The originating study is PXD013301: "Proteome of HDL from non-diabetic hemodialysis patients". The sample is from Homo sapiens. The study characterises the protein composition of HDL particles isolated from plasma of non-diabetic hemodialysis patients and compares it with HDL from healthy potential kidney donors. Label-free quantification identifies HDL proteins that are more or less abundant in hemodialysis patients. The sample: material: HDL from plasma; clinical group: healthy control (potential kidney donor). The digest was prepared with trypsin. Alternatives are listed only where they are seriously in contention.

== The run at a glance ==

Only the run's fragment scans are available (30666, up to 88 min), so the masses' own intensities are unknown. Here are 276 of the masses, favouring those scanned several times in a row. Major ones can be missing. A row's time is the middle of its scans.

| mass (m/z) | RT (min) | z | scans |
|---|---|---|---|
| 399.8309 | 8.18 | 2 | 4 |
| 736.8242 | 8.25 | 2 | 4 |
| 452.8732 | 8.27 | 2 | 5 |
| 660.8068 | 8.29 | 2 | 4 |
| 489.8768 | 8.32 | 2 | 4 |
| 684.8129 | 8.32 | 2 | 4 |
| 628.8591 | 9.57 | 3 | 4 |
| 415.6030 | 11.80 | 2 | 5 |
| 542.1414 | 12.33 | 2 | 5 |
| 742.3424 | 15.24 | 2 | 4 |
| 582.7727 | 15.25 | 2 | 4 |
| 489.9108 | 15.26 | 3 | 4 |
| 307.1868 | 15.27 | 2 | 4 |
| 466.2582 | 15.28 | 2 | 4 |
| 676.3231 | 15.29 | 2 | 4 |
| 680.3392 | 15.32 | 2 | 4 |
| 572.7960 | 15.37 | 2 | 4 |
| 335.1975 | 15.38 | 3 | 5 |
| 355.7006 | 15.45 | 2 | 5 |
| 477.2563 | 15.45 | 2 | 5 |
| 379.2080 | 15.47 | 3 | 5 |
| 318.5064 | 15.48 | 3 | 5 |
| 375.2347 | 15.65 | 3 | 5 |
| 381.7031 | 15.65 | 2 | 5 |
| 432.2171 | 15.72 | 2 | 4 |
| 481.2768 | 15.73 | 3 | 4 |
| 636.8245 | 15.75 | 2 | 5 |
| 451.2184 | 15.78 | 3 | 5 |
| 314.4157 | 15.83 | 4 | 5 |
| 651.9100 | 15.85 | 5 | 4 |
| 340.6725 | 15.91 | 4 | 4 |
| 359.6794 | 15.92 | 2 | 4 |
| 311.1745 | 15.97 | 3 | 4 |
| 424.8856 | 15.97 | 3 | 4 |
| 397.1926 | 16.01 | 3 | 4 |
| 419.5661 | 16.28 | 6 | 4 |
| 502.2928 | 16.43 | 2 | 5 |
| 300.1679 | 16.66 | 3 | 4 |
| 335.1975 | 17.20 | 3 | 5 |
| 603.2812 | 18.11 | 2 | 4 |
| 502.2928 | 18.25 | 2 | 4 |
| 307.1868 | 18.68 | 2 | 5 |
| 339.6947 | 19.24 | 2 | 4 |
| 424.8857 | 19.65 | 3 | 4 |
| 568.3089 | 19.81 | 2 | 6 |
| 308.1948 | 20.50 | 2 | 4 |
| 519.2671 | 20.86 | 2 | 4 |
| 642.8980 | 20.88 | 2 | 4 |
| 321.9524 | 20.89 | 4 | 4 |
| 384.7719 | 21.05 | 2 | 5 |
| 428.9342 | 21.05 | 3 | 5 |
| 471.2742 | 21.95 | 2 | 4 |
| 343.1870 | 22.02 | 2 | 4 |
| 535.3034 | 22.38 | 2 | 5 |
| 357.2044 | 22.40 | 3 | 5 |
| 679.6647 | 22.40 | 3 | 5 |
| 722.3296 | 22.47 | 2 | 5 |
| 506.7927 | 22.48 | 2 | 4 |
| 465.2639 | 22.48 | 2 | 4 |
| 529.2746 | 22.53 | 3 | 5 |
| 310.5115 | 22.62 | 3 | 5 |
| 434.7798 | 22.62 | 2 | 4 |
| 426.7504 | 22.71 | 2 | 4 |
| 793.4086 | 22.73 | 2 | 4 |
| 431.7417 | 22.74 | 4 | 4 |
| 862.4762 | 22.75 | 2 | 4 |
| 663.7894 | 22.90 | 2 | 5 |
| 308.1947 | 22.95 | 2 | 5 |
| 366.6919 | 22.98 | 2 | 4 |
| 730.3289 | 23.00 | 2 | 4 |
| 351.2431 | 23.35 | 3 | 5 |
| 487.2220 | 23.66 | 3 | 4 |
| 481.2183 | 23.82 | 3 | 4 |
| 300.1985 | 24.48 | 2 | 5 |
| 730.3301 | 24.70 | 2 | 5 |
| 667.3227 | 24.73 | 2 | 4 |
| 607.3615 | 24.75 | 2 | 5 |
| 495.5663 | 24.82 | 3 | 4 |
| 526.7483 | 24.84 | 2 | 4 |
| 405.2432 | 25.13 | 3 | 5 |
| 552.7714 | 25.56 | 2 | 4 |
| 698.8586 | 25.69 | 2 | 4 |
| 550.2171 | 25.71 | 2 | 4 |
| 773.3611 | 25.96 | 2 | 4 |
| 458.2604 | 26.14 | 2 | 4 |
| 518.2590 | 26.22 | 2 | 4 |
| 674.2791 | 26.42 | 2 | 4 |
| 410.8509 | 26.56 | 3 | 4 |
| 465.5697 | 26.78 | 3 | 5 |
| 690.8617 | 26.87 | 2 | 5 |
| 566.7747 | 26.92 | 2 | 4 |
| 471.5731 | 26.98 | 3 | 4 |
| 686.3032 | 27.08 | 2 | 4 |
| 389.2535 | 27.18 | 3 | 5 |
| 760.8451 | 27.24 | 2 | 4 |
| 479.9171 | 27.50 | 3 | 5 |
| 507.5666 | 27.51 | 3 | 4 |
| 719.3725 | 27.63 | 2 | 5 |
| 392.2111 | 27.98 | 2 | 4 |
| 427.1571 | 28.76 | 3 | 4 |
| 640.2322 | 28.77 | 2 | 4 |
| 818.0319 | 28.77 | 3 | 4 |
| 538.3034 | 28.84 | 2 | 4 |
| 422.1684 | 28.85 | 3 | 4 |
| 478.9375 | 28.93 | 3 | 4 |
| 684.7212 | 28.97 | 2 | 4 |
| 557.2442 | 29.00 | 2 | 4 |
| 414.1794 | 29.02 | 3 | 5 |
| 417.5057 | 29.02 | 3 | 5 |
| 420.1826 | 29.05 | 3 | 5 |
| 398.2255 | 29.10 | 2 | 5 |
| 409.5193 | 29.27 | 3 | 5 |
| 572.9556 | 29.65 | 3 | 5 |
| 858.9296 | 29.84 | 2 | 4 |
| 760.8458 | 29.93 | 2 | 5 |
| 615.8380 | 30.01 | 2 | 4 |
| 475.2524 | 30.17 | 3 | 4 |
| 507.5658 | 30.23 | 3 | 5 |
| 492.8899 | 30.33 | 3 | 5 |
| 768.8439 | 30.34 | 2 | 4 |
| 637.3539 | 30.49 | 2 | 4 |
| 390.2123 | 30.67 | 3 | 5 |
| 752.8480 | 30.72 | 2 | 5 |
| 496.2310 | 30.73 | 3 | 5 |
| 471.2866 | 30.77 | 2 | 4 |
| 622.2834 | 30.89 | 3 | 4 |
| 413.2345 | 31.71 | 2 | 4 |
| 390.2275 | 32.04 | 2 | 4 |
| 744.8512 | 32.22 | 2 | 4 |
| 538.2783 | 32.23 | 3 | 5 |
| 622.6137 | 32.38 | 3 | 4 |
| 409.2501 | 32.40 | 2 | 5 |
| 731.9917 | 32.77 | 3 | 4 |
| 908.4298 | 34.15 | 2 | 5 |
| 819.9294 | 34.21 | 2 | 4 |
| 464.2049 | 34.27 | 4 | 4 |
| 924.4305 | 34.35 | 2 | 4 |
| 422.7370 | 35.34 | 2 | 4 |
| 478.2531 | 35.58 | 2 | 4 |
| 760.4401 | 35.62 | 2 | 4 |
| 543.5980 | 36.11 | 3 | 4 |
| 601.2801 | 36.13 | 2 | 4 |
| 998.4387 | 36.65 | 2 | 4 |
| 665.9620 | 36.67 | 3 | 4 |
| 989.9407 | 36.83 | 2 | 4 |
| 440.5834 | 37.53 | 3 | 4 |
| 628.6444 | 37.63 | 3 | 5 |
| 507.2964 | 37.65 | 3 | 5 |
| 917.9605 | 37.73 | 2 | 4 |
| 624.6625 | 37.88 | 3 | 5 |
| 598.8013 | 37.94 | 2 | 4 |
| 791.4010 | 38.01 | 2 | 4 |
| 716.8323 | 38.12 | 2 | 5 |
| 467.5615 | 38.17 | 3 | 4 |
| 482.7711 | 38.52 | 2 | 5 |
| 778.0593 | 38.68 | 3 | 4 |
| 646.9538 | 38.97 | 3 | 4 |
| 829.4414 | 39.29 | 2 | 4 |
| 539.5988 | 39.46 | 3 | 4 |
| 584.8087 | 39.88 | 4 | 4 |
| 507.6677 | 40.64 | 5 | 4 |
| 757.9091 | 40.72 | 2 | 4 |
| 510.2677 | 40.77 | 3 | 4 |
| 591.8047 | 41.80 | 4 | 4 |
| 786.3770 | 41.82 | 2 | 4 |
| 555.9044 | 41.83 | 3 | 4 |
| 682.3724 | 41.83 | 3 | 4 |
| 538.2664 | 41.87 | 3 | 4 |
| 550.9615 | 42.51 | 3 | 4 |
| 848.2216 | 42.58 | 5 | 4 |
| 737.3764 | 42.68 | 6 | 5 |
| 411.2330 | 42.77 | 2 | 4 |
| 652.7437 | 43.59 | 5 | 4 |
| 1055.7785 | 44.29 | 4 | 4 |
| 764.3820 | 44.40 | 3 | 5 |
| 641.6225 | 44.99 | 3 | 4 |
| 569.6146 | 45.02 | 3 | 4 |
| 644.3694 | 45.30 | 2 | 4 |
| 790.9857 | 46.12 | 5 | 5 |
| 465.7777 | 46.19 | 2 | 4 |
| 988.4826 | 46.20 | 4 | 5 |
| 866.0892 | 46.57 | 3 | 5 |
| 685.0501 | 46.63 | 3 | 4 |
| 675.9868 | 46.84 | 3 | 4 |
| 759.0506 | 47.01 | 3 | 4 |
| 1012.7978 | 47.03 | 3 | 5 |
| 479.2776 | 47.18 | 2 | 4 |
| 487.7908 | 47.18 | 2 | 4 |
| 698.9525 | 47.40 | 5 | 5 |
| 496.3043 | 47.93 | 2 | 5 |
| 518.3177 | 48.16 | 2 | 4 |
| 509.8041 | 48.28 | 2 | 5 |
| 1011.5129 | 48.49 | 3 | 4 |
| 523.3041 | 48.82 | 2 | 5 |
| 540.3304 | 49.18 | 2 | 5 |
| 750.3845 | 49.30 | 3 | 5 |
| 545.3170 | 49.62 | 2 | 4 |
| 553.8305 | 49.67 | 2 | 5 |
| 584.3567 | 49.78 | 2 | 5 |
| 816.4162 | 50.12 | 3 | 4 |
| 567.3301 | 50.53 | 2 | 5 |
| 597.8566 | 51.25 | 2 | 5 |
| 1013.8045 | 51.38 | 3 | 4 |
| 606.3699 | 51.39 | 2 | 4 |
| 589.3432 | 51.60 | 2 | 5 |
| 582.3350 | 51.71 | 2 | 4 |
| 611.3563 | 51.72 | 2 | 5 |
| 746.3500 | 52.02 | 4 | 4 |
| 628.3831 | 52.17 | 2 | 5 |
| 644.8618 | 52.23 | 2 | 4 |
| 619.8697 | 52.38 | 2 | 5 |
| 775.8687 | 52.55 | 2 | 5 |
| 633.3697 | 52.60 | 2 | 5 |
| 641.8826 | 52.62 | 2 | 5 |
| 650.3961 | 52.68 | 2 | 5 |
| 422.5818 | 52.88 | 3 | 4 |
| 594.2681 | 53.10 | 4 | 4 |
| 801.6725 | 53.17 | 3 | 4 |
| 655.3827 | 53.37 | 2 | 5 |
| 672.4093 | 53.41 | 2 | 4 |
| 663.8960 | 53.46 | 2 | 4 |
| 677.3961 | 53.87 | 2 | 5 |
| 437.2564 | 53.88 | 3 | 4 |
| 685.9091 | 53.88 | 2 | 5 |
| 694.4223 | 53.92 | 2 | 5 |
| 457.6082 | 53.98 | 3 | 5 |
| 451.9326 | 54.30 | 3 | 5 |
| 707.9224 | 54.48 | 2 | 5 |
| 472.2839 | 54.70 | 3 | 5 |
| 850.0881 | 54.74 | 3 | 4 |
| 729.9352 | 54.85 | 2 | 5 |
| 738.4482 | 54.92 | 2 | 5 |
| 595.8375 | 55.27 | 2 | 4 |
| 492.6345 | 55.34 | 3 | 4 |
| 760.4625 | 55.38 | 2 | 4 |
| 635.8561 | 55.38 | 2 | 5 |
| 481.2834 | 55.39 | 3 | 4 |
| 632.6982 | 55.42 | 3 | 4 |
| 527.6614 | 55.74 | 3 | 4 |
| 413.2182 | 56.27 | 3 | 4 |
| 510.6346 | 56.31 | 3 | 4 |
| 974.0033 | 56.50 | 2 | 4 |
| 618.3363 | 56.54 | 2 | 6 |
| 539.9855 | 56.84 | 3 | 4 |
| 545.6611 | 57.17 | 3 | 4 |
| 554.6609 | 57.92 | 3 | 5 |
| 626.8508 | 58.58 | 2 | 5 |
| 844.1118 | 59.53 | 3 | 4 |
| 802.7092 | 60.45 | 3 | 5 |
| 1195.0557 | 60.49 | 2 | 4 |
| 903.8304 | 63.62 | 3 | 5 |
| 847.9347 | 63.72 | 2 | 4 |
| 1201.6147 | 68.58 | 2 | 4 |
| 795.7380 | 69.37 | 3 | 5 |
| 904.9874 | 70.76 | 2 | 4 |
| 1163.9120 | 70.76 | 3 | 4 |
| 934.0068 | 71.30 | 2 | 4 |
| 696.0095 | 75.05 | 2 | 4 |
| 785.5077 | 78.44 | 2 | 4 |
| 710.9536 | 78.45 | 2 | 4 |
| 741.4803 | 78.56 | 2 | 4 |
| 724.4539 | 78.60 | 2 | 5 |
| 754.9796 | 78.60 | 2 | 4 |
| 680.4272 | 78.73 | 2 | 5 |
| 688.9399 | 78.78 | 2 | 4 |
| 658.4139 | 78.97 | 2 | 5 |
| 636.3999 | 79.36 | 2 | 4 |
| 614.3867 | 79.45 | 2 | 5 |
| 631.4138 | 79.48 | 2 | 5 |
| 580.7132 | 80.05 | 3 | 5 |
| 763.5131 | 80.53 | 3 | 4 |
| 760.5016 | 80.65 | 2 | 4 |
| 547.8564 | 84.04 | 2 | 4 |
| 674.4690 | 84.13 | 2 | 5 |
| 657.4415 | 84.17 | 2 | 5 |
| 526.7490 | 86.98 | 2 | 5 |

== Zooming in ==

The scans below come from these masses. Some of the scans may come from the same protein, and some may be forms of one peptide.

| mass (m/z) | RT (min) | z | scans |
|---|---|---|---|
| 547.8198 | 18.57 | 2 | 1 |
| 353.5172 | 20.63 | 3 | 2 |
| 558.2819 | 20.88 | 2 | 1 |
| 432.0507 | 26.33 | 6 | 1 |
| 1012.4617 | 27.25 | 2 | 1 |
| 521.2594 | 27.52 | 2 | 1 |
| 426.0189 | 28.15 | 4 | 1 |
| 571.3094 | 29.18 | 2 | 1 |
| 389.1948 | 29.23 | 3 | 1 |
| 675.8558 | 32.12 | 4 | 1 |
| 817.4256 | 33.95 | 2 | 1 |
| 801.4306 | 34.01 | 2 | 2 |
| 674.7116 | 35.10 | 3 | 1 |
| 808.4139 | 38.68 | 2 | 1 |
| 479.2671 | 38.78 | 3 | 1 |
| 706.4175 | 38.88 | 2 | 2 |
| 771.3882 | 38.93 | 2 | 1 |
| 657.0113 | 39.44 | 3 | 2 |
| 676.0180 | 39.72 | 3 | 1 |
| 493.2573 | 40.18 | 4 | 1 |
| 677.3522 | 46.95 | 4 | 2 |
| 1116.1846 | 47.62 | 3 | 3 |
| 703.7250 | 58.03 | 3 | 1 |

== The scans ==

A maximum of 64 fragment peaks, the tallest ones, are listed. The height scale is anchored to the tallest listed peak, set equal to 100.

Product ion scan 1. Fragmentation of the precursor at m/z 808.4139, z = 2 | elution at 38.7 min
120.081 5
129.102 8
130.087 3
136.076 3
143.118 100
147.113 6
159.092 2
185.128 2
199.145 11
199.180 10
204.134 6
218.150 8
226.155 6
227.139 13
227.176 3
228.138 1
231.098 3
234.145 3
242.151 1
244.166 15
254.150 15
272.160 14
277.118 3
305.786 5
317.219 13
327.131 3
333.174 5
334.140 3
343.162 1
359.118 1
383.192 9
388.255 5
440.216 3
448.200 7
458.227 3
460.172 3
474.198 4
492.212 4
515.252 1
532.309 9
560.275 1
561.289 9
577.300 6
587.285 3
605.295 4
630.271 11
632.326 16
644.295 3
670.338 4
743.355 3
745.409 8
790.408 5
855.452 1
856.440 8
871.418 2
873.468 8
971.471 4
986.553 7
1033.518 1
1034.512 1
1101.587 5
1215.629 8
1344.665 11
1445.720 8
Peak identities: 147.11 [y1+]; 218.15 [y2+]; 333.17 [y3+]; 448.20 [y4+]; 561.29 [y5+]; 632.33 [y6+]; 745.41 [y7+]; 873.47 [y8+]; 986.55 [y9+]; 1101.59 [y10+]; 1215.63 [y11+]; 1344.67 [y12+]; 1445.72 [y13+]; 272.16 [b2+]; 515.25 [b4+]; 630.27 [b5+]; 743.36 [b6+]; 871.42 [b7+]; 129.10 [y1-H2O+]; 130.09 [y1-NH3+]; 855.45 [y8-H2O+]; 856.44 [y8-NH3+]; 254.15 [b2-H2O+]; 383.19 [b3-H2O+]; 143.12 [a1+]; 244.17 [a2+]; 185.13 [internal IA]; 231.10 [internal TE]; 242.15 [internal IQ]; 343.16 [internal NDI]; 359.12 [internal END]
Top candidate: [Carbamidomethyl]-ITENDIQIALDDAK, probability 0.85
Protein: Apolipoprotein B-100 (APOB, P04114)

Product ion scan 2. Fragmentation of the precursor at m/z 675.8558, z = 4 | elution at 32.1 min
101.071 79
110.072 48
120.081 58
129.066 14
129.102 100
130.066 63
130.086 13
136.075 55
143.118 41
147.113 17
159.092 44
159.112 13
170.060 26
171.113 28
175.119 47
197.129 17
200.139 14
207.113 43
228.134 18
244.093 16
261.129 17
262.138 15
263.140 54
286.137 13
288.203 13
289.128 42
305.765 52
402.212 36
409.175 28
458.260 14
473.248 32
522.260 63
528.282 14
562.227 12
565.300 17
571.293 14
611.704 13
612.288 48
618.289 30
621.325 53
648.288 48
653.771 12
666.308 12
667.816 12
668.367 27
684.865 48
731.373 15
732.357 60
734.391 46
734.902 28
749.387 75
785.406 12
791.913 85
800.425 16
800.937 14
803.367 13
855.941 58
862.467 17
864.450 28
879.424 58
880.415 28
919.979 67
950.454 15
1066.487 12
Peak identities: 147.11 [y1+]; 262.14 [y2+]; 409.18 [y3+]; 522.26 [y4+]; 621.33 [y5+]; 749.39 [y6+]; 862.47 [y7+]; 731.37 [y12++]; 200.14 [b2+]; 565.30 [b5+]; 684.87 [b11++]; 734.39 [b12++]; 791.91 [b13++]; 528.28 [b13+++]; 855.94 [b14++]; 919.98 [b15++]; 129.10 [y1-H2O+]; 130.09 [y1-NH3+]; 458.26 [y4-CH4SO+]; 732.36 [y6-NH3+]; 101.07 [imm. Q]; 110.07 [imm. H]; 136.08 [imm. Y]
Top candidate: AKVHELIERYEVDQQIQVLM[Oxidation]DK, probability 0.99
Protein: Apolipoprotein B-100 (APOB, P04114)

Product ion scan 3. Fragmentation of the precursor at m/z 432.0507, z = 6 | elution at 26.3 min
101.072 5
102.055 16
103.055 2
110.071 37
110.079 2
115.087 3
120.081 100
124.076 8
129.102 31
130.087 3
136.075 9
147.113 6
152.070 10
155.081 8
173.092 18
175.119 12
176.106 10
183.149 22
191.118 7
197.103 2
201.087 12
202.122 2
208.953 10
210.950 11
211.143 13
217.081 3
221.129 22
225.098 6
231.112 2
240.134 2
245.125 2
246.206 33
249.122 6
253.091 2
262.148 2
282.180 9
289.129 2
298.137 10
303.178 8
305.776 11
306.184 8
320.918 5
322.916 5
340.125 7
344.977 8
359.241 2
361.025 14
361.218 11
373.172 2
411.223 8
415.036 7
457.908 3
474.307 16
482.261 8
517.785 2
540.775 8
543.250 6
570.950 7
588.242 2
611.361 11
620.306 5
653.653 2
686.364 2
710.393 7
Peak identities: 175.12 [y1+]; 262.15 [y2+]; 361.22 [y3+]; 474.31 [y4+]; 611.36 [y5+]; 306.18 [y5++]; 540.78 [y10++]; 686.36 [y12++]; 457.91 [y12+++]; 570.95 [y15+++]; 653.65 [y17+++]; 201.09 [b2+]; 298.14 [b3+]; 411.22 [b4+]; 482.26 [b5+]; 245.13 [y2-NH3+]; 173.09 [a2+]; 183.15 [internal PL-CO]; 197.10 [internal SH-CO]; 211.14 [internal PL]; 221.13 [internal FT-CO]; 225.10 [internal SH]; 231.11 [internal FT-H2O]; 249.12 [internal FT]; 253.09 [internal HD]; 282.18 [internal PLA]; 340.13 [internal SHD]; 102.06 [imm. E]; 110.07 [imm. H]; 120.08 [imm. F]; 136.08 [imm. Y]
Top candidate: AEPLAFTFSHDYKGSTSHHLVSR, probability 0.99
Protein: Apolipoprotein B-100 (APOB, P04114)

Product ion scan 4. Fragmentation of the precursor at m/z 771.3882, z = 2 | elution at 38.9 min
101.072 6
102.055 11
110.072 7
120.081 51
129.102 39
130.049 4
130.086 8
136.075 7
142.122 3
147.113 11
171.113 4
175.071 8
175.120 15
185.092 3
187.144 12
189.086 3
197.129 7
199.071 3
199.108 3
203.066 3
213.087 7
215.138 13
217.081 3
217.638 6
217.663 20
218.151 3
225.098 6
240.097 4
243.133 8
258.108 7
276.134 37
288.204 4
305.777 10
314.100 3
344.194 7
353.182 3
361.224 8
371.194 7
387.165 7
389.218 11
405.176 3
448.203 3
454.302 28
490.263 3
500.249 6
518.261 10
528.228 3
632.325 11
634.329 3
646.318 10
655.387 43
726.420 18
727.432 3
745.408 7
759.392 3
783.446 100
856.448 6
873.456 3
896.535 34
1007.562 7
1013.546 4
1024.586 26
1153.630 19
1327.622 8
Peak identities: 147.11 [y1+]; 218.15 [y2+]; 448.20 [y4+]; 632.33 [y6+]; 745.41 [y7+]; 873.46 [y8+]; 1327.62 [y12+]; 215.14 [b2+]; 129.10 [y1-H2O+]; 130.09 [y1-NH3+]; 856.45 [y8-NH3+]; 197.13 [b2-H2O+]; 187.14 [a2+]; 101.07 [imm. Q]; 102.06 [imm. E]
Top candidate: ITEN[Ammonia-loss]DIQIALDDAK, probability 0.35
Protein: Apolipoprotein B-100 (APOB, P04114), if the peptide is right

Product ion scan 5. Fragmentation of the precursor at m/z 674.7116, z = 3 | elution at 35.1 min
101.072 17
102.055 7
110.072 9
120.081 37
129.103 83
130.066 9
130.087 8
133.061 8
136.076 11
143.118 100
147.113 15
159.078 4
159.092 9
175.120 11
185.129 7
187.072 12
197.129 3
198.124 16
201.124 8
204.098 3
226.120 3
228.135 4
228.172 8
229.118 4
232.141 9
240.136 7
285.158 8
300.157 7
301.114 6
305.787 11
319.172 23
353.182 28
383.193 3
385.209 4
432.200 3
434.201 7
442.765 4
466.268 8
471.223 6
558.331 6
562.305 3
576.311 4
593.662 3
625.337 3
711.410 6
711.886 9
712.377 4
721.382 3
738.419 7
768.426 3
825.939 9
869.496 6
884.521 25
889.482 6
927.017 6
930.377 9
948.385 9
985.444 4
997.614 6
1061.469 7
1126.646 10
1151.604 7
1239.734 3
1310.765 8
Peak identities: 147.11 [y1+]; 884.52 [y8+]; 442.77 [y8++]; 997.61 [y9+]; 1126.65 [y10+]; 1239.73 [y11+]; 1310.77 [y12+]; 869.50 [y16++]; 285.16 [b2+]; 471.22 [b4+]; 129.10 [y1-H2O+]; 130.09 [y1-NH3+]; 711.41 [y13-NH3++]; 143.12 [a1+]; 300.16 [internal GEI]; 301.11 [internal NGE]; 385.21 [internal AEAL]; 625.34 [internal PQKAEA]; 101.07 [imm. Q]; 102.06 [imm. E]
Top candidate: [Carbamidomethyl]-LNGEIQALELPQKAEALK, probability 0.75 or LNGE[Carbamidomethyl]IQALELPQKAEALK, probability 0.15
Protein: Apolipoprotein B-100 (APOB, P04114)

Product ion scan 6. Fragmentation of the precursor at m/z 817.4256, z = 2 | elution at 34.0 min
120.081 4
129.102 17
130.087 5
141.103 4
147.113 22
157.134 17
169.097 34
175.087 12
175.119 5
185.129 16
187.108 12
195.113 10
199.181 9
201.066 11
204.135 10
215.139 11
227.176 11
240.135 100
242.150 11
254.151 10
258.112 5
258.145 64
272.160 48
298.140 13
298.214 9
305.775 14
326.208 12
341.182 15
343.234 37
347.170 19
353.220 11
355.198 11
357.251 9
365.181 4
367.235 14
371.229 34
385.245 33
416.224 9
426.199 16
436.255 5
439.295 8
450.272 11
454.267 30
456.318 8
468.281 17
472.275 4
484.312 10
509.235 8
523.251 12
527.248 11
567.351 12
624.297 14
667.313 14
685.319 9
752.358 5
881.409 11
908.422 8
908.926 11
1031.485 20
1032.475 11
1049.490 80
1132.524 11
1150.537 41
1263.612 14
Peak identities: 147.11 [y1+]; 365.18 [y2+]; 523.25 [y4+]; 624.30 [y5+]; 752.36 [y6+]; 881.41 [y7+]; 1049.49 [y9+]; 1150.54 [y10+]; 1263.61 [y11+]; 187.11 [b2+]; 258.15 [b3+]; 371.23 [b4+]; 484.31 [b5+]; 129.10 [y1-H2O+]; 130.09 [y1-NH3+]; 347.17 [y2-H2O+]; 1031.49 [y9-H2O+]; 1132.52 [y10-H2O+]; 169.10 [b2-H2O+]; 240.14 [b3-H2O+]; 353.22 [b4-H2O+]; 567.35 [b6-H2O+]; 343.23 [a4+]; 456.32 [a5+]; 157.13 [internal AL-CO]; 185.13 [internal AL]; 199.18 [internal LL-CO]; 215.14 [internal LT]; 227.18 [internal LL]; 254.15 [internal SAL-H2O]; 272.16 [internal SAL]; 298.14 [internal PAE]; 298.21 [internal ALL]; 385.25 [internal SALL]; 426.20 [internal PAEQ]; 527.25 [internal PAEQT]
Top candidate: VSALLTPAEQTGTW[Dioxidation]K, probability 0.90
Protein: Apolipoprotein B-100 (APOB, P04114)

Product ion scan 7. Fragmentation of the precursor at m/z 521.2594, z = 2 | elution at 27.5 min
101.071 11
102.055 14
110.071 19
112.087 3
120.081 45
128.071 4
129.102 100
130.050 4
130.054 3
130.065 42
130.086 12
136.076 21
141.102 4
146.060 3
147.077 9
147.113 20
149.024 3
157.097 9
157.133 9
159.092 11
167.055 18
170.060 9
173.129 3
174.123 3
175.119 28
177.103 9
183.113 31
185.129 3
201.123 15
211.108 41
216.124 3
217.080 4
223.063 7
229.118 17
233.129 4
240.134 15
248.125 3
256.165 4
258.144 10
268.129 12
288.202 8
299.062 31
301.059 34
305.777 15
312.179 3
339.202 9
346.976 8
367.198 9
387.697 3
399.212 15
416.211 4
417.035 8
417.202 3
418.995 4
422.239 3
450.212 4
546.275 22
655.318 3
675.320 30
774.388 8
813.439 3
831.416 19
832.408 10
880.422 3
Peak identities: 175.12 [y1+]; 312.18 [y2+]; 399.21 [y3+]; 546.28 [y4+]; 675.32 [y5+]; 774.39 [y6+]; 387.70 [y6++]; 831.42 [y7+]; 416.21 [y7++]; 211.11 [b2+]; 268.13 [b3+]; 367.20 [b4+]; 183.11 [a2+]; 240.13 [a3+]; 339.20 [a4+]; 102.06 [imm. E]; 110.07 [imm. H]; 112.09 [imm. R-NH3]; 120.08 [imm. F]
Top candidate: VQ[Ammonia-loss]GVEFSHR, probability 0.75
Protein: Apolipoprotein B-100 (APOB, P04114), if the peptide is right

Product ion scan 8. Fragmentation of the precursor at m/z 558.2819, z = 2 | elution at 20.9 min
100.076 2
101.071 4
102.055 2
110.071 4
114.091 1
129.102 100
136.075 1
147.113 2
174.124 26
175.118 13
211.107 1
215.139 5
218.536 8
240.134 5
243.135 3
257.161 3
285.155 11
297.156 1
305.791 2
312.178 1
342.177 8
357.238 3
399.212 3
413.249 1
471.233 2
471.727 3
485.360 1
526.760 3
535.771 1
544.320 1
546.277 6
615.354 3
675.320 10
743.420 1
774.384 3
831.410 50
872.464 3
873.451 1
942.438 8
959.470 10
Peak identities: 175.12 [y1+]; 312.18 [y2+]; 399.21 [y3+]; 546.28 [y4+]; 675.32 [y5+]; 774.38 [y6+]; 831.41 [y7+]; 959.47 [y8+]; 285.16 [b2+]; 342.18 [b3+]; 942.44 [y8-NH3+]; 471.73 [y8-NH3++]; 129.10 [a1+]; 257.16 [a2+]; 101.07 [imm. Q]; 102.06 [imm. E]; 110.07 [imm. H]
Top candidate: [Carbamidomethyl]-VQGVEFSHR, probability 0.90
Protein: Apolipoprotein B-100 (APOB, P04114)

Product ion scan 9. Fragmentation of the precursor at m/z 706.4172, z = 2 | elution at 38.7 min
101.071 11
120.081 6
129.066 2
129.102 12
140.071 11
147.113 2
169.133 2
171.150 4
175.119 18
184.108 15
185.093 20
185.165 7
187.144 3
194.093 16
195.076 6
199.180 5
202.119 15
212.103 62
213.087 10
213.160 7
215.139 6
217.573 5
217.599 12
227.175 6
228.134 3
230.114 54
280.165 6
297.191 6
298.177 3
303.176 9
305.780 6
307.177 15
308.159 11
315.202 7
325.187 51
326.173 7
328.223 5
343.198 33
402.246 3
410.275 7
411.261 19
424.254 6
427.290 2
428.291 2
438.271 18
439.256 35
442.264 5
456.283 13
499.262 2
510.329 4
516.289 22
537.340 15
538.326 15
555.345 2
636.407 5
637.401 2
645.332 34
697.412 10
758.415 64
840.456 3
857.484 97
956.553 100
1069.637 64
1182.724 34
Peak identities: 175.12 [y1+]; 303.18 [y2+]; 402.25 [y3+]; 516.29 [y4+]; 645.33 [y5+]; 758.42 [y6+]; 857.48 [y7+]; 956.55 [y8+]; 1069.64 [y9+]; 1182.72 [y10+]; 230.11 [b2+]; 343.20 [b3+]; 456.28 [b4+]; 555.35 [b5+]; 499.26 [y4-NH3+]; 840.46 [y7-NH3+]; 212.10 [b2-H2O+]; 213.09 [b2-NH3+]; 325.19 [b3-H2O+]; 326.17 [b3-NH3+]; 438.27 [b4-H2O+]; 439.26 [b4-NH3+]; 537.34 [b5-H2O+]; 538.33 [b5-NH3+]; 636.41 [b6-H2O+]; 101.07 [a1+]; 202.12 [a2+]; 315.20 [a3+]; 428.29 [a4+]; 697.41 [prec-H2O++]; 185.17 [internal IV-CO]; 187.14 [internal TI-CO]; 199.18 [internal II-CO]; 213.16 [internal IV]; 215.14 [internal TI]; 227.18 [internal II]; 228.13 [internal VQ]; 328.22 [internal TII]; 427.29 [internal TIIV]
Top candidate: QTIIVVLENVQR, probability 0.99
Protein: Apolipoprotein B-100 (APOB, P04114)

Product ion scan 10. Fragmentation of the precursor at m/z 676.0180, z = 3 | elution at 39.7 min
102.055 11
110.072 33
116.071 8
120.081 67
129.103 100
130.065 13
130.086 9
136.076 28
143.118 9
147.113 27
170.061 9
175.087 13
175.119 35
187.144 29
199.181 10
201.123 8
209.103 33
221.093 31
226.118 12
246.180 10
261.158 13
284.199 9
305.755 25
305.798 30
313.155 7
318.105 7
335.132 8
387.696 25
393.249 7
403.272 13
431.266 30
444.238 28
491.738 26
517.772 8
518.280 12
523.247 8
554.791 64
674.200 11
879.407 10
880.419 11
Peak identities: 147.11 [y1+]; 261.16 [y2+]; 523.25 [y4+]; 879.41 [y7+]; 387.70 [b6++]; 444.24 [b7++]; 517.77 [b8++]; 129.10 [y1-H2O+]; 130.09 [y1-NH3+]; 187.14 [a2+]; 102.06 [imm. E]; 110.07 [imm. H]; 120.08 [imm. F]
Top candidate: TIHDLH[Carbamidomethyl]LFIENIDFNK, probability 0.15 or TIH[Carbamidomethyl]DLHLFIENIDFNK, probability 0.15 or TIHD[Carbamidomethyl]LHLFIENIDFNK, probability 0.05
Protein: Apolipoprotein B-100 (APOB, P04114), if the peptide is right

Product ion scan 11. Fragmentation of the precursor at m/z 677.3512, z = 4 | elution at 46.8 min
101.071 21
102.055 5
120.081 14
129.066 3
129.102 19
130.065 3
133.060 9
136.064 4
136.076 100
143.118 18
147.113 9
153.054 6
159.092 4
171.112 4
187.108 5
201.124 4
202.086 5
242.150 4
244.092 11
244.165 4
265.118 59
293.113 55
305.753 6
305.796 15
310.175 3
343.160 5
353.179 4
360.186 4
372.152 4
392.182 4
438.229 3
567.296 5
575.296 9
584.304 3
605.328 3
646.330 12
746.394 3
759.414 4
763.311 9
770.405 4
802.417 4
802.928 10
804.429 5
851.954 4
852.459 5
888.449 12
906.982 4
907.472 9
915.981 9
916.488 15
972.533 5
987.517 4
Peak identities: 147.11 [y1+]; 310.18 [y2+]; 438.23 [y3+]; 575.30 [y4+]; 646.33 [y5+]; 759.41 [y6+]; 888.45 [y7+]; 987.52 [y8+]; 802.42 [y13++]; 851.95 [y14++]; 915.98 [y15++]; 972.53 [y16++]; 293.11 [b2+]; 392.18 [b3+]; 763.31 [b6+]; 129.10 [y1-H2O+]; 906.98 [y15-H2O++]; 907.47 [y15-NH3++]; 265.12 [a2+]; 242.15 [internal QI]; 244.09 [internal DQ]; 343.16 [internal VDQ]; 372.15 [internal DQQ]; 101.07 [imm. Q]; 102.06 [imm. E]; 136.08 [imm. Y]; 852.46 [y14++ 13C]; 916.49 [y15++ 13C]
Top candidate: YEVDQQIQVLM[Oxidation]DKLVELAHQYK, probability 0.99
Protein: Apolipoprotein B-100 (APOB, P04114)

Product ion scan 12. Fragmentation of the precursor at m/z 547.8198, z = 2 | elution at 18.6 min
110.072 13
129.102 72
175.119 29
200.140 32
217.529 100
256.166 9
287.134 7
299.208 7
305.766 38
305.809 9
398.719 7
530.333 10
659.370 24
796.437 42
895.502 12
Peak identities: 175.12 [y1+]; 530.33 [y4+]; 659.37 [y5+]; 796.44 [y6+]; 398.72 [y6++]; 895.50 [y7+]; 200.14 [b2+]; 299.21 [b3+]; 287.13 [y2-NH3+]; 110.07 [imm. H]
Top candidate: AKVHELIER, probability 0.99
Protein: Apolipoprotein B-100 (APOB, P04114)

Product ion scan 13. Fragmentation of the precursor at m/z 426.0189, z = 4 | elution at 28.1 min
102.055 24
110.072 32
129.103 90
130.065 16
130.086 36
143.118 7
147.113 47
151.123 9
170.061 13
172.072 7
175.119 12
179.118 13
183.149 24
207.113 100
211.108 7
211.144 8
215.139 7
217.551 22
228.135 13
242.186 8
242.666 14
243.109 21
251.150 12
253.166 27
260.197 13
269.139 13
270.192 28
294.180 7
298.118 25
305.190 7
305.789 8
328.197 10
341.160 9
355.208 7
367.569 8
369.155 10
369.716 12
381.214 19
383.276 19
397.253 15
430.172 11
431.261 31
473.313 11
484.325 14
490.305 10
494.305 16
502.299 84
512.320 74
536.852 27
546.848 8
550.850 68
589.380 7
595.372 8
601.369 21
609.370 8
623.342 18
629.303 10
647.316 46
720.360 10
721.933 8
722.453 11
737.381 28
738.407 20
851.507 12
Peak identities: 147.11 [y1+]; 260.20 [y2+]; 431.26 [y4+]; 502.30 [y5+]; 601.37 [y6+]; 369.72 [y7++]; 851.51 [y8+]; 490.31 [y9++]; 546.85 [y10++]; 595.37 [y11++]; 397.25 [y11+++]; 270.19 [b2+]; 383.28 [b3+]; 512.32 [b4+]; 609.37 [b5+]; 305.19 [b5++]; 722.45 [b6+]; 550.85 [b9++]; 367.57 [b9+++]; 129.10 [y1-H2O+]; 130.09 [y1-NH3+]; 242.19 [y2-H2O+]; 253.17 [b2-NH3+]; 494.31 [b4-H2O+]; 473.31 [b8-H2O++]; 484.33 [a4+]; 172.07 [internal GN]; 183.15 [internal PL-CO]; 211.14 [internal PL]; 228.14 [internal NL]; 243.11 [internal AGN]; 251.15 [internal LH]; 589.38 [internal PLKLH]; 102.06 [imm. E]; 110.07 [imm. H]
Top candidate: LRLEPLKLHVAGNLK, probability 0.99
Protein: Apolipoprotein B-100 (APOB, P04114)

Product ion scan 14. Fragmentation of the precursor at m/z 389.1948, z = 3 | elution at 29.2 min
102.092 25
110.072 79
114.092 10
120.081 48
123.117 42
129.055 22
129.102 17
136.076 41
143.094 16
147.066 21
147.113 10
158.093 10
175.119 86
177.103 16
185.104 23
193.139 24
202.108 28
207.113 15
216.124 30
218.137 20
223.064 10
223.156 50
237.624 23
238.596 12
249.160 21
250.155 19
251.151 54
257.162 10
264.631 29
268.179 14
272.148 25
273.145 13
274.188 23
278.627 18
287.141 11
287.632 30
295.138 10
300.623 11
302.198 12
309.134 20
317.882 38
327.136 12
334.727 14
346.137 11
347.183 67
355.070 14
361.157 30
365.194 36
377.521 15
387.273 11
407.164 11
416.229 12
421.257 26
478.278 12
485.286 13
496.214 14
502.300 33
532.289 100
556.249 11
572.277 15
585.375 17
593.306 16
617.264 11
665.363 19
Peak identities: 175.12 [y1+]; 274.19 [y2+]; 421.26 [y3+]; 251.15 [b2+]; 365.19 [b3+]; 478.28 [b4+]; 617.26 [b5+]; 309.13 [b5++]; 158.09 [y1-NH3+]; 257.16 [y2-NH3+]; 532.29 [y4-NH3+]; 347.18 [b3-H2O+]; 300.62 [b5-NH3++]; 223.16 [a2+]; 110.07 [imm. H]; 120.08 [imm. F]
Top candidate: HINIDQFVR with an aluminium ion in place of three protons (+23.958 Da); the site is not settled, probability 0.90
Protein: Apolipoprotein B-100 (APOB, P04114)

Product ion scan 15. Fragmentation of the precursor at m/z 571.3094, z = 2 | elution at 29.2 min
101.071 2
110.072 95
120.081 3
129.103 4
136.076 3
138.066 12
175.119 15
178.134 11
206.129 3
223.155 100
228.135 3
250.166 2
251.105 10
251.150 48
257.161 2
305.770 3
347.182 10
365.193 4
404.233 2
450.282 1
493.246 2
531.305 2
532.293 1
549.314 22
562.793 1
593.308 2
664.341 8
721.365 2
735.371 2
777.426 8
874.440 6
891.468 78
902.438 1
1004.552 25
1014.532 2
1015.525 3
Relative to scan 14, this peptide measures about 23.96 Da lighter. Shared peaks include that scan's b2+, b3+ and y1+. Moved by the same mass: that scan's b5+ to 593.31.
Peak identities: 175.12 [y1+]; 549.31 [y4+]; 664.34 [y5+]; 777.43 [y6+]; 891.47 [y7+]; 1004.55 [y8+]; 251.15 [b2+]; 365.19 [b3+]; 593.31 [b5+]; 721.37 [b6+]; 257.16 [y2-NH3+]; 404.23 [y3-NH3+]; 531.31 [y4-H2O+]; 532.29 [y4-NH3+]; 874.44 [y7-NH3+]; 347.18 [b3-H2O+]; 223.16 [a2+]; 562.79 [prec-NH3++]; 228.14 [internal IN]; 101.07 [imm. Q]; 110.07 [imm. H]; 120.08 [imm. F]
Top candidate: HINIDQFVR, probability 0.99
Protein: Apolipoprotein B-100 (APOB, P04114)

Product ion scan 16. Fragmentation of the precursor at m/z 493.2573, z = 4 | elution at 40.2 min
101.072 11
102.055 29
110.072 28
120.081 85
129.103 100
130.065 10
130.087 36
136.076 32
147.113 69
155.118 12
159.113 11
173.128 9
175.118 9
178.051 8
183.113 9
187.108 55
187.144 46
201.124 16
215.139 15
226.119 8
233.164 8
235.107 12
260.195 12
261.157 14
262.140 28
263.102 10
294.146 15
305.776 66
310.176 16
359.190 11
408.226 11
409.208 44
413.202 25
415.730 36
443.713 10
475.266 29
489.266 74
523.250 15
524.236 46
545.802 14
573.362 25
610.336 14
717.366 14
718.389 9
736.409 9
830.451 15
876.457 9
Peak identities: 147.11 [y1+]; 262.14 [y2+]; 409.21 [y3+]; 524.24 [y4+]; 215.14 [b2+]; 717.37 [b6+]; 359.19 [b6++]; 830.45 [b7+]; 415.73 [b7++]; 489.27 [b8++]; 545.80 [b9++]; 610.34 [b10++]; 129.10 [y1-H2O+]; 130.09 [y1-NH3+]; 187.14 [a2+]; 235.11 [internal DF-CO]; 263.10 [internal DF]; 102.06 [imm. E]; 110.07 [imm. H]; 120.08 [imm. F]
Top candidate: TIHDLHLFIENIDFN[Deamidated]K, probability 0.95
Protein: Apolipoprotein B-100 (APOB, P04114)

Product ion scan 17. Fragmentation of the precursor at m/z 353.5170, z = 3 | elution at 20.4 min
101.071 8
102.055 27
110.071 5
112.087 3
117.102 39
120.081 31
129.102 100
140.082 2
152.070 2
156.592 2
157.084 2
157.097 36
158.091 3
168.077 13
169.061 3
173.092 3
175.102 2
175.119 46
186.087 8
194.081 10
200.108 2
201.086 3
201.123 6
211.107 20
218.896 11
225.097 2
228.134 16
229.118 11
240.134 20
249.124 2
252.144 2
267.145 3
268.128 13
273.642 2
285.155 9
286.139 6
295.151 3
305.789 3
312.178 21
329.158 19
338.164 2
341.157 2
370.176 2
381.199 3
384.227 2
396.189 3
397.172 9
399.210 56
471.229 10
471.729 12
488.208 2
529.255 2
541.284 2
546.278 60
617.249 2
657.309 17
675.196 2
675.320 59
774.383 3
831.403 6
Against scan 8, the neutral mass is about 57.02 Da lighter. Shared peaks include that scan's y1+, y2+, y3+, y4+, y5+, y6+ and y7+. Shifted by that mass: that scan's b2+ to 228.13, b3+ to 285.16.
Peak identities: 175.12 [y1+]; 312.18 [y2+]; 156.59 [y2++]; 399.21 [y3+]; 200.11 [y3++]; 546.28 [y4+]; 273.64 [y4++]; 675.32 [y5+]; 338.16 [y5++]; 774.38 [y6+]; 831.40 [y7+]; 228.13 [b2+]; 285.16 [b3+]; 384.23 [b4+]; 158.09 [y1-NH3+]; 295.15 [y2-NH3+]; 381.20 [y3-H2O+]; 529.26 [y4-NH3+]; 657.31 [y5-H2O+]; 329.16 [y5-H2O++]; 471.23 [y8-H2O++]; 471.73 [y8-NH3++]; 211.11 [b2-NH3+]; 267.15 [b3-H2O+]; 268.13 [b3-NH3+]; 129.10 [internal GV-CO]; 157.10 [internal GV]; 186.09 [internal QG]; 201.12 [internal VE-CO]; 225.10 [internal SH]; 229.12 [internal VE]; 286.14 [internal GVE]; 101.07 [imm. Q]; 102.06 [imm. E]; 110.07 [imm. H]; 112.09 [imm. R-NH3]; 120.08 [imm. F]
Top candidate: VQGVEFSHR, probability 0.99
Protein: Apolipoprotein B-100 (APOB, P04114)

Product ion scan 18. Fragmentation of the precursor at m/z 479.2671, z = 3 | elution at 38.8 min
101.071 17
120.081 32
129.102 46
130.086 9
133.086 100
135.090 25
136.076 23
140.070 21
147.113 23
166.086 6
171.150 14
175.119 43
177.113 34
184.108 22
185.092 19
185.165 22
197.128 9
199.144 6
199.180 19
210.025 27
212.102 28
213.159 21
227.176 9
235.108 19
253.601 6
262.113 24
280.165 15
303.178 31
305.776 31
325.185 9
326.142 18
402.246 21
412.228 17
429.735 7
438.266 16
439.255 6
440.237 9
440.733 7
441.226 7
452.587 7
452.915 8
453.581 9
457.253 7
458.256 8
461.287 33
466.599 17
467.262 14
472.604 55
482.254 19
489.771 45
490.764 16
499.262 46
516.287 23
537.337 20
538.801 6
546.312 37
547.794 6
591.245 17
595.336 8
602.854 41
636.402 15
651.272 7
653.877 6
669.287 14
Compared with scan 9, this peptide measures about 23.96 Da heavier. Shared peaks include that scan's y1+, y2+, y3+ and y4+. Shifted by that mass: scan 9's y5+ to 669.29.
Peak identities: 175.12 [y1+]; 303.18 [y2+]; 402.25 [y3+]; 516.29 [y4+]; 669.29 [y5+]; 441.23 [y7++]; 490.76 [y8++]; 499.26 [y4-NH3+]; 651.27 [y5-H2O+]; 326.14 [y5-H2O++]; 482.25 [y8-NH3++]; 595.34 [y10-NH3++]; 212.10 [b2-H2O+]; 325.19 [b3-H2O+]; 438.27 [b4-H2O+]; 439.26 [b4-NH3+]; 537.34 [b5-H2O+]; 636.40 [b6-H2O+]; 101.07 [a1+]
Top candidate: QTIIVVLENVQR and an aluminium ion in place of three protons (+23.958 Da), position not fixed by the fragments, probability 0.90
Protein: Apolipoprotein B-100 (APOB, P04114)

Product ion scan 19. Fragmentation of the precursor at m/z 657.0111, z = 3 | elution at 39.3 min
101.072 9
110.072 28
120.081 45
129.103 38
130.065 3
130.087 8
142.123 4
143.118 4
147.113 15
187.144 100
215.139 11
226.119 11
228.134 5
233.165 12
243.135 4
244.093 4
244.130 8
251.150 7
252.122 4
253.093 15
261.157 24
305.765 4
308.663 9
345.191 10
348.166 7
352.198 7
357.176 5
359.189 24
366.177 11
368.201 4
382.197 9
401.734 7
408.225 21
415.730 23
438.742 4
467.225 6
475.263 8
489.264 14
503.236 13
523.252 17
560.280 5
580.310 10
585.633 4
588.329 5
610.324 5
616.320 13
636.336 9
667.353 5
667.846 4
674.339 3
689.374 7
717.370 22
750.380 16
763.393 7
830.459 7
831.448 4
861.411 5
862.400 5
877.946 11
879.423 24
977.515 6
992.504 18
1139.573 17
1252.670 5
Relative to scan 16, the neutral mass is about 0.99 Da lighter. Shared peaks include that scan's b2+, b6+, b6++, b7+, b7++, b8++, b10++ and y1+. Moved by the same mass: scan 16's y2+ to 261.16, y3+ to 408.23, y4+ to 523.25.
Peak identities: 147.11 [y1+]; 261.16 [y2+]; 408.23 [y3+]; 523.25 [y4+]; 636.34 [y5+]; 750.38 [y6+]; 879.42 [y7+]; 992.50 [y8+]; 1139.57 [y9+]; 1252.67 [y10+]; 877.95 [y14++]; 585.63 [y14+++]; 215.14 [b2+]; 352.20 [b3+]; 467.23 [b4+]; 580.31 [b5+]; 717.37 [b6+]; 359.19 [b6++]; 830.46 [b7+]; 415.73 [b7++]; 977.52 [b8+]; 489.26 [b8++]; 610.32 [b10++]; 667.35 [b11++]; 129.10 [y1-H2O+]; 130.09 [y1-NH3+]; 244.13 [y2-NH3+]; 861.41 [y7-H2O+]; 862.40 [y7-NH3+]; 187.14 [a2+]; 689.37 [a6+]; 228.13 [internal NI]; 243.14 [internal IE]; 244.09 [internal EN]; 251.15 [internal IH]; 253.09 [internal HD]; 357.18 [internal IEN]; 366.18 [internal IHD]; 503.24 [internal HDLH]; 110.07 [imm. H]; 120.08 [imm. F]
Top candidate: TIHDLHLFIENIDFNK, probability 0.99
Protein: Apolipoprotein B-100 (APOB, P04114)

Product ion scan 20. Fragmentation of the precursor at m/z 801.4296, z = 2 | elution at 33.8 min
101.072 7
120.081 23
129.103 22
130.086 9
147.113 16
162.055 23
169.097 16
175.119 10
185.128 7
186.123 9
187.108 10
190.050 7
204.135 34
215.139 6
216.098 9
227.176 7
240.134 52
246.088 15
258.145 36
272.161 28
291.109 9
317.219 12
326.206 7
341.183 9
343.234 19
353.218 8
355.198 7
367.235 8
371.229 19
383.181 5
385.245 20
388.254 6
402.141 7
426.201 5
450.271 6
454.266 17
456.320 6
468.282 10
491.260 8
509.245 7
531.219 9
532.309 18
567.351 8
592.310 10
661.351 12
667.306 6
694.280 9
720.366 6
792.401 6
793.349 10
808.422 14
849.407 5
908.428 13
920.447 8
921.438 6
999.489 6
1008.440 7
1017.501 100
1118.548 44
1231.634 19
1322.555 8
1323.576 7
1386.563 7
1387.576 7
Against scan 6, this peptide measures about 31.99 Da lighter. Shared peaks include scan 6's b2+, b3+, b4+ and y1+. Shifted by that mass: scan 6's y4+ to 491.26, y5+ to 592.31, y6+ to 720.37, y7+ to 849.41, y9+ to 1017.50.
Peak identities: 147.11 [y1+]; 491.26 [y4+]; 592.31 [y5+]; 720.37 [y6+]; 849.41 [y7+]; 920.45 [y8+]; 1017.50 [y9+]; 1118.55 [y10+]; 1231.63 [y11+]; 187.11 [b2+]; 258.15 [b3+]; 371.23 [b4+]; 129.10 [y1-H2O+]; 130.09 [y1-NH3+]; 999.49 [y9-H2O+]; 169.10 [b2-H2O+]; 240.13 [b3-H2O+]; 353.22 [b4-H2O+]; 567.35 [b6-H2O+]; 343.23 [a4+]; 185.13 [internal AL]; 215.14 [internal LT]; 227.18 [internal LL]; 272.16 [internal SAL]; 385.25 [internal SALL]; 426.20 [internal PAEQ]; 101.07 [imm. Q]
Top candidate: VSALLTPAEQTGTWK, probability 0.99
Protein: Apolipoprotein B-100 (APOB, P04114)

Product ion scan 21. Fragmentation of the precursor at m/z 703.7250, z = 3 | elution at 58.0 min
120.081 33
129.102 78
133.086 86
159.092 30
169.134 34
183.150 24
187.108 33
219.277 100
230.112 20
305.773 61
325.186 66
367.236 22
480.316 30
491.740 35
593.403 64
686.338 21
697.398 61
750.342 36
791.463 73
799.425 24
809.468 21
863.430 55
Peak identities: 750.34 [y6+]; 863.43 [y7+]; 367.24 [b3+]; 480.32 [b4+]; 593.40 [b5+]; 809.47 [b7+]; 799.43 [y7-CH4SO+]; 791.46 [b7-H2O+]; 129.10 [a1+]; 325.19 [internal PIN]
Top candidate: [Carbamidomethyl]-VPLLLSEPINIIDALEM[Oxidation]R, probability 0.40
Protein: Apolipoprotein B-100 (APOB, P04114), if the peptide is right

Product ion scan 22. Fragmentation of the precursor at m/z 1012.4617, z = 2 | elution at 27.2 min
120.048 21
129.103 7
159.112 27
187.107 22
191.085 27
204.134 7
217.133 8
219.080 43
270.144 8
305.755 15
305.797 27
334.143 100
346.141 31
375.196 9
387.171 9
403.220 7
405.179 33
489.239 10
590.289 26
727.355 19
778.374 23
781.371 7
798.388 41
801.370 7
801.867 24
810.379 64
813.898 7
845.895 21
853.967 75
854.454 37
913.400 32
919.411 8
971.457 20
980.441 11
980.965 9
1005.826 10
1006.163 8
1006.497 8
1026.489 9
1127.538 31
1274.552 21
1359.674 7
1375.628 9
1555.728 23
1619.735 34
Peak identities: 204.13 [y2+]; 375.20 [y4+]; 489.24 [y5+]; 590.29 [y6+]; 727.36 [y7+]; 798.39 [y8+]; 913.40 [y9+]; 1026.49 [y10+]; 1127.54 [y11+]; 1375.63 [y13+]; 1619.74 [y15+]; 810.38 [y15++]; 845.90 [y16++]; 919.41 [y17++]; 187.11 [b2+]; 334.14 [b3+]; 405.18 [b4+]; 129.10 [y1-H2O+]; 781.37 [y8-NH3+]; 778.37 [y15-CH4SO++]; 801.37 [y15-H2O++]; 801.87 [y15-NH3++]; 813.90 [y16-CH4SO++]; 270.14 [b3-CH4SO+]; 387.17 [b4-H2O+]; 159.11 [a2+]; 191.09 [internal M[Oxidation]A-CO]; 219.08 [internal M[Oxidation]A]
Top candidate: SVM[Oxidation]APFTM[Oxidation]TIDAHTNGNGK, probability 0.99
Protein: Apolipoprotein B-100 (APOB, P04114)

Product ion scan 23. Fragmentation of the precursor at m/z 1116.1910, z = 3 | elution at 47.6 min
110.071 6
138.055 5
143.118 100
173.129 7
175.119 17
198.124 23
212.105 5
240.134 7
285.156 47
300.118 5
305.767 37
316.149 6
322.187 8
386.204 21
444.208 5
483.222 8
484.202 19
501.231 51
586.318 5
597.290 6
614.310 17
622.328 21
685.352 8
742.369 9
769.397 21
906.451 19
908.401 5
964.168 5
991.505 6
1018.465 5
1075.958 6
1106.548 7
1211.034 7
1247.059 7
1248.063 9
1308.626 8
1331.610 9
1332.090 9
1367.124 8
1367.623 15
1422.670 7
Peak identities: 175.12 [y1+]; 322.19 [y2+]; 622.33 [y5+]; 769.40 [y6+]; 906.45 [y7+]; 1308.63 [y11+]; 1422.67 [y12+]; 1211.03 [y21++]; 1331.61 [y24++]; 1367.12 [y25++]; 285.16 [b2+]; 386.20 [b3+]; 501.23 [b4+]; 614.31 [b5+]; 685.35 [b6+]; 742.37 [b7+]; 483.22 [b4-H2O+]; 484.20 [b4-NH3+]; 597.29 [b5-NH3+]; 143.12 [a1+]; 586.32 [a5+]; 316.15 [internal DSL]; 444.21 [internal NTDI]; 110.07 [imm. H]; 1367.62 [y25++ 13C]
Top candidate: [Carbamidomethyl]-LNTDIAGLASAIDM[Oxidation]STNYNSDSLHFSNVFR, probability 0.40
Protein: Apolipoprotein B-100 (APOB, P04114), if the peptide is right

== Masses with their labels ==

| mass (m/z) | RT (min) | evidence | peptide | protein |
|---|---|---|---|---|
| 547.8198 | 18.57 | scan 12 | AKVHELIER | APOB |
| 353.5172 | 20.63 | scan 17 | VQGVEFSHR | APOB |
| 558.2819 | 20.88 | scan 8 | [Carbamidomethyl]-VQGVEFSHR | APOB |
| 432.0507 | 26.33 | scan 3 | AEPLAFTFSHDYKGSTSHHLVSR | APOB |
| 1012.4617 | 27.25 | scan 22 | SVM[Oxidation]APFTM[Oxidation]TIDAHTNGNGK | APOB |
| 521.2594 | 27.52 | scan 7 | VQ[Ammonia-loss]GVEFSHR (uncertain) | APOB, if the peptide is right |
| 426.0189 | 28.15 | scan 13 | LRLEPLKLHVAGNLK | APOB |
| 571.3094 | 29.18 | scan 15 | HINIDQFVR | APOB |
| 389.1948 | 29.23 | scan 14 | HINIDQFVR with an aluminium ion in place of three protons (+23.958 Da); the site is not settled | APOB |
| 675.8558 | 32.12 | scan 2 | AKVHELIERYEVDQQIQVLM[Oxidation]DK | APOB |
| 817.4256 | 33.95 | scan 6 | VSALLTPAEQTGTW[Dioxidation]K | APOB |
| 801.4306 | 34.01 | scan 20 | VSALLTPAEQTGTWK | APOB |
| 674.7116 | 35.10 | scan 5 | [Carbamidomethyl]-LNGEIQALELPQKAEALK (site uncertain) | APOB |
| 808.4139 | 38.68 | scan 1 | [Carbamidomethyl]-ITENDIQIALDDAK | APOB |
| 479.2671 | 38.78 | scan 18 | QTIIVVLENVQR with an aluminium ion in place of three protons (+23.958 Da) (unlocalised) | APOB |
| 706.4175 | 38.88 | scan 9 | QTIIVVLENVQR | APOB |
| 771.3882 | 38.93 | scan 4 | ITEN[Ammonia-loss]DIQIALDDAK (only a guess) | APOB, if the peptide is right |
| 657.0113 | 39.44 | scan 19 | TIHDLHLFIENIDFNK | APOB |
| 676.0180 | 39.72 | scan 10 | TIHDLH[Carbamidomethyl]LFIENIDFNK (only a guess) | APOB, if the peptide is right |
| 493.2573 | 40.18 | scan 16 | TIHDLHLFIENIDFN[Deamidated]K | APOB |
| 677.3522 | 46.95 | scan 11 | YEVDQQIQVLM[Oxidation]DKLVELAHQYK | APOB |
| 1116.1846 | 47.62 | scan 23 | [Carbamidomethyl]-LNTDIAGLASAIDM[Oxidation]STNYNSDSLHFSNVFR (only a guess) | APOB, if the peptide is right |
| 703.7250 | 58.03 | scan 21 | [Carbamidomethyl]-VPLLLSEPINIIDALEM[Oxidation]R (only a guess) | APOB, if the peptide is right |

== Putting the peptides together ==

- Scans 1, 2, 3, 5, 6, 8, 9, 11, 12, 13, 14, 15, 16, 17, 18, 19, 20 and 22: 13 peptides of Apolipoprotein B-100 (APOB, P04114). These scans cover residues 1814-1828, 1859-1867, 1898-1916, 1935-1957, 1968-1982, 2086-2097, 2101-2109, 2151-2164, 2225-2240, 2339-2369 and 2450-2467 of its 4563 residues. Scans 4, 7, 10, 21 and 23 may belong here too.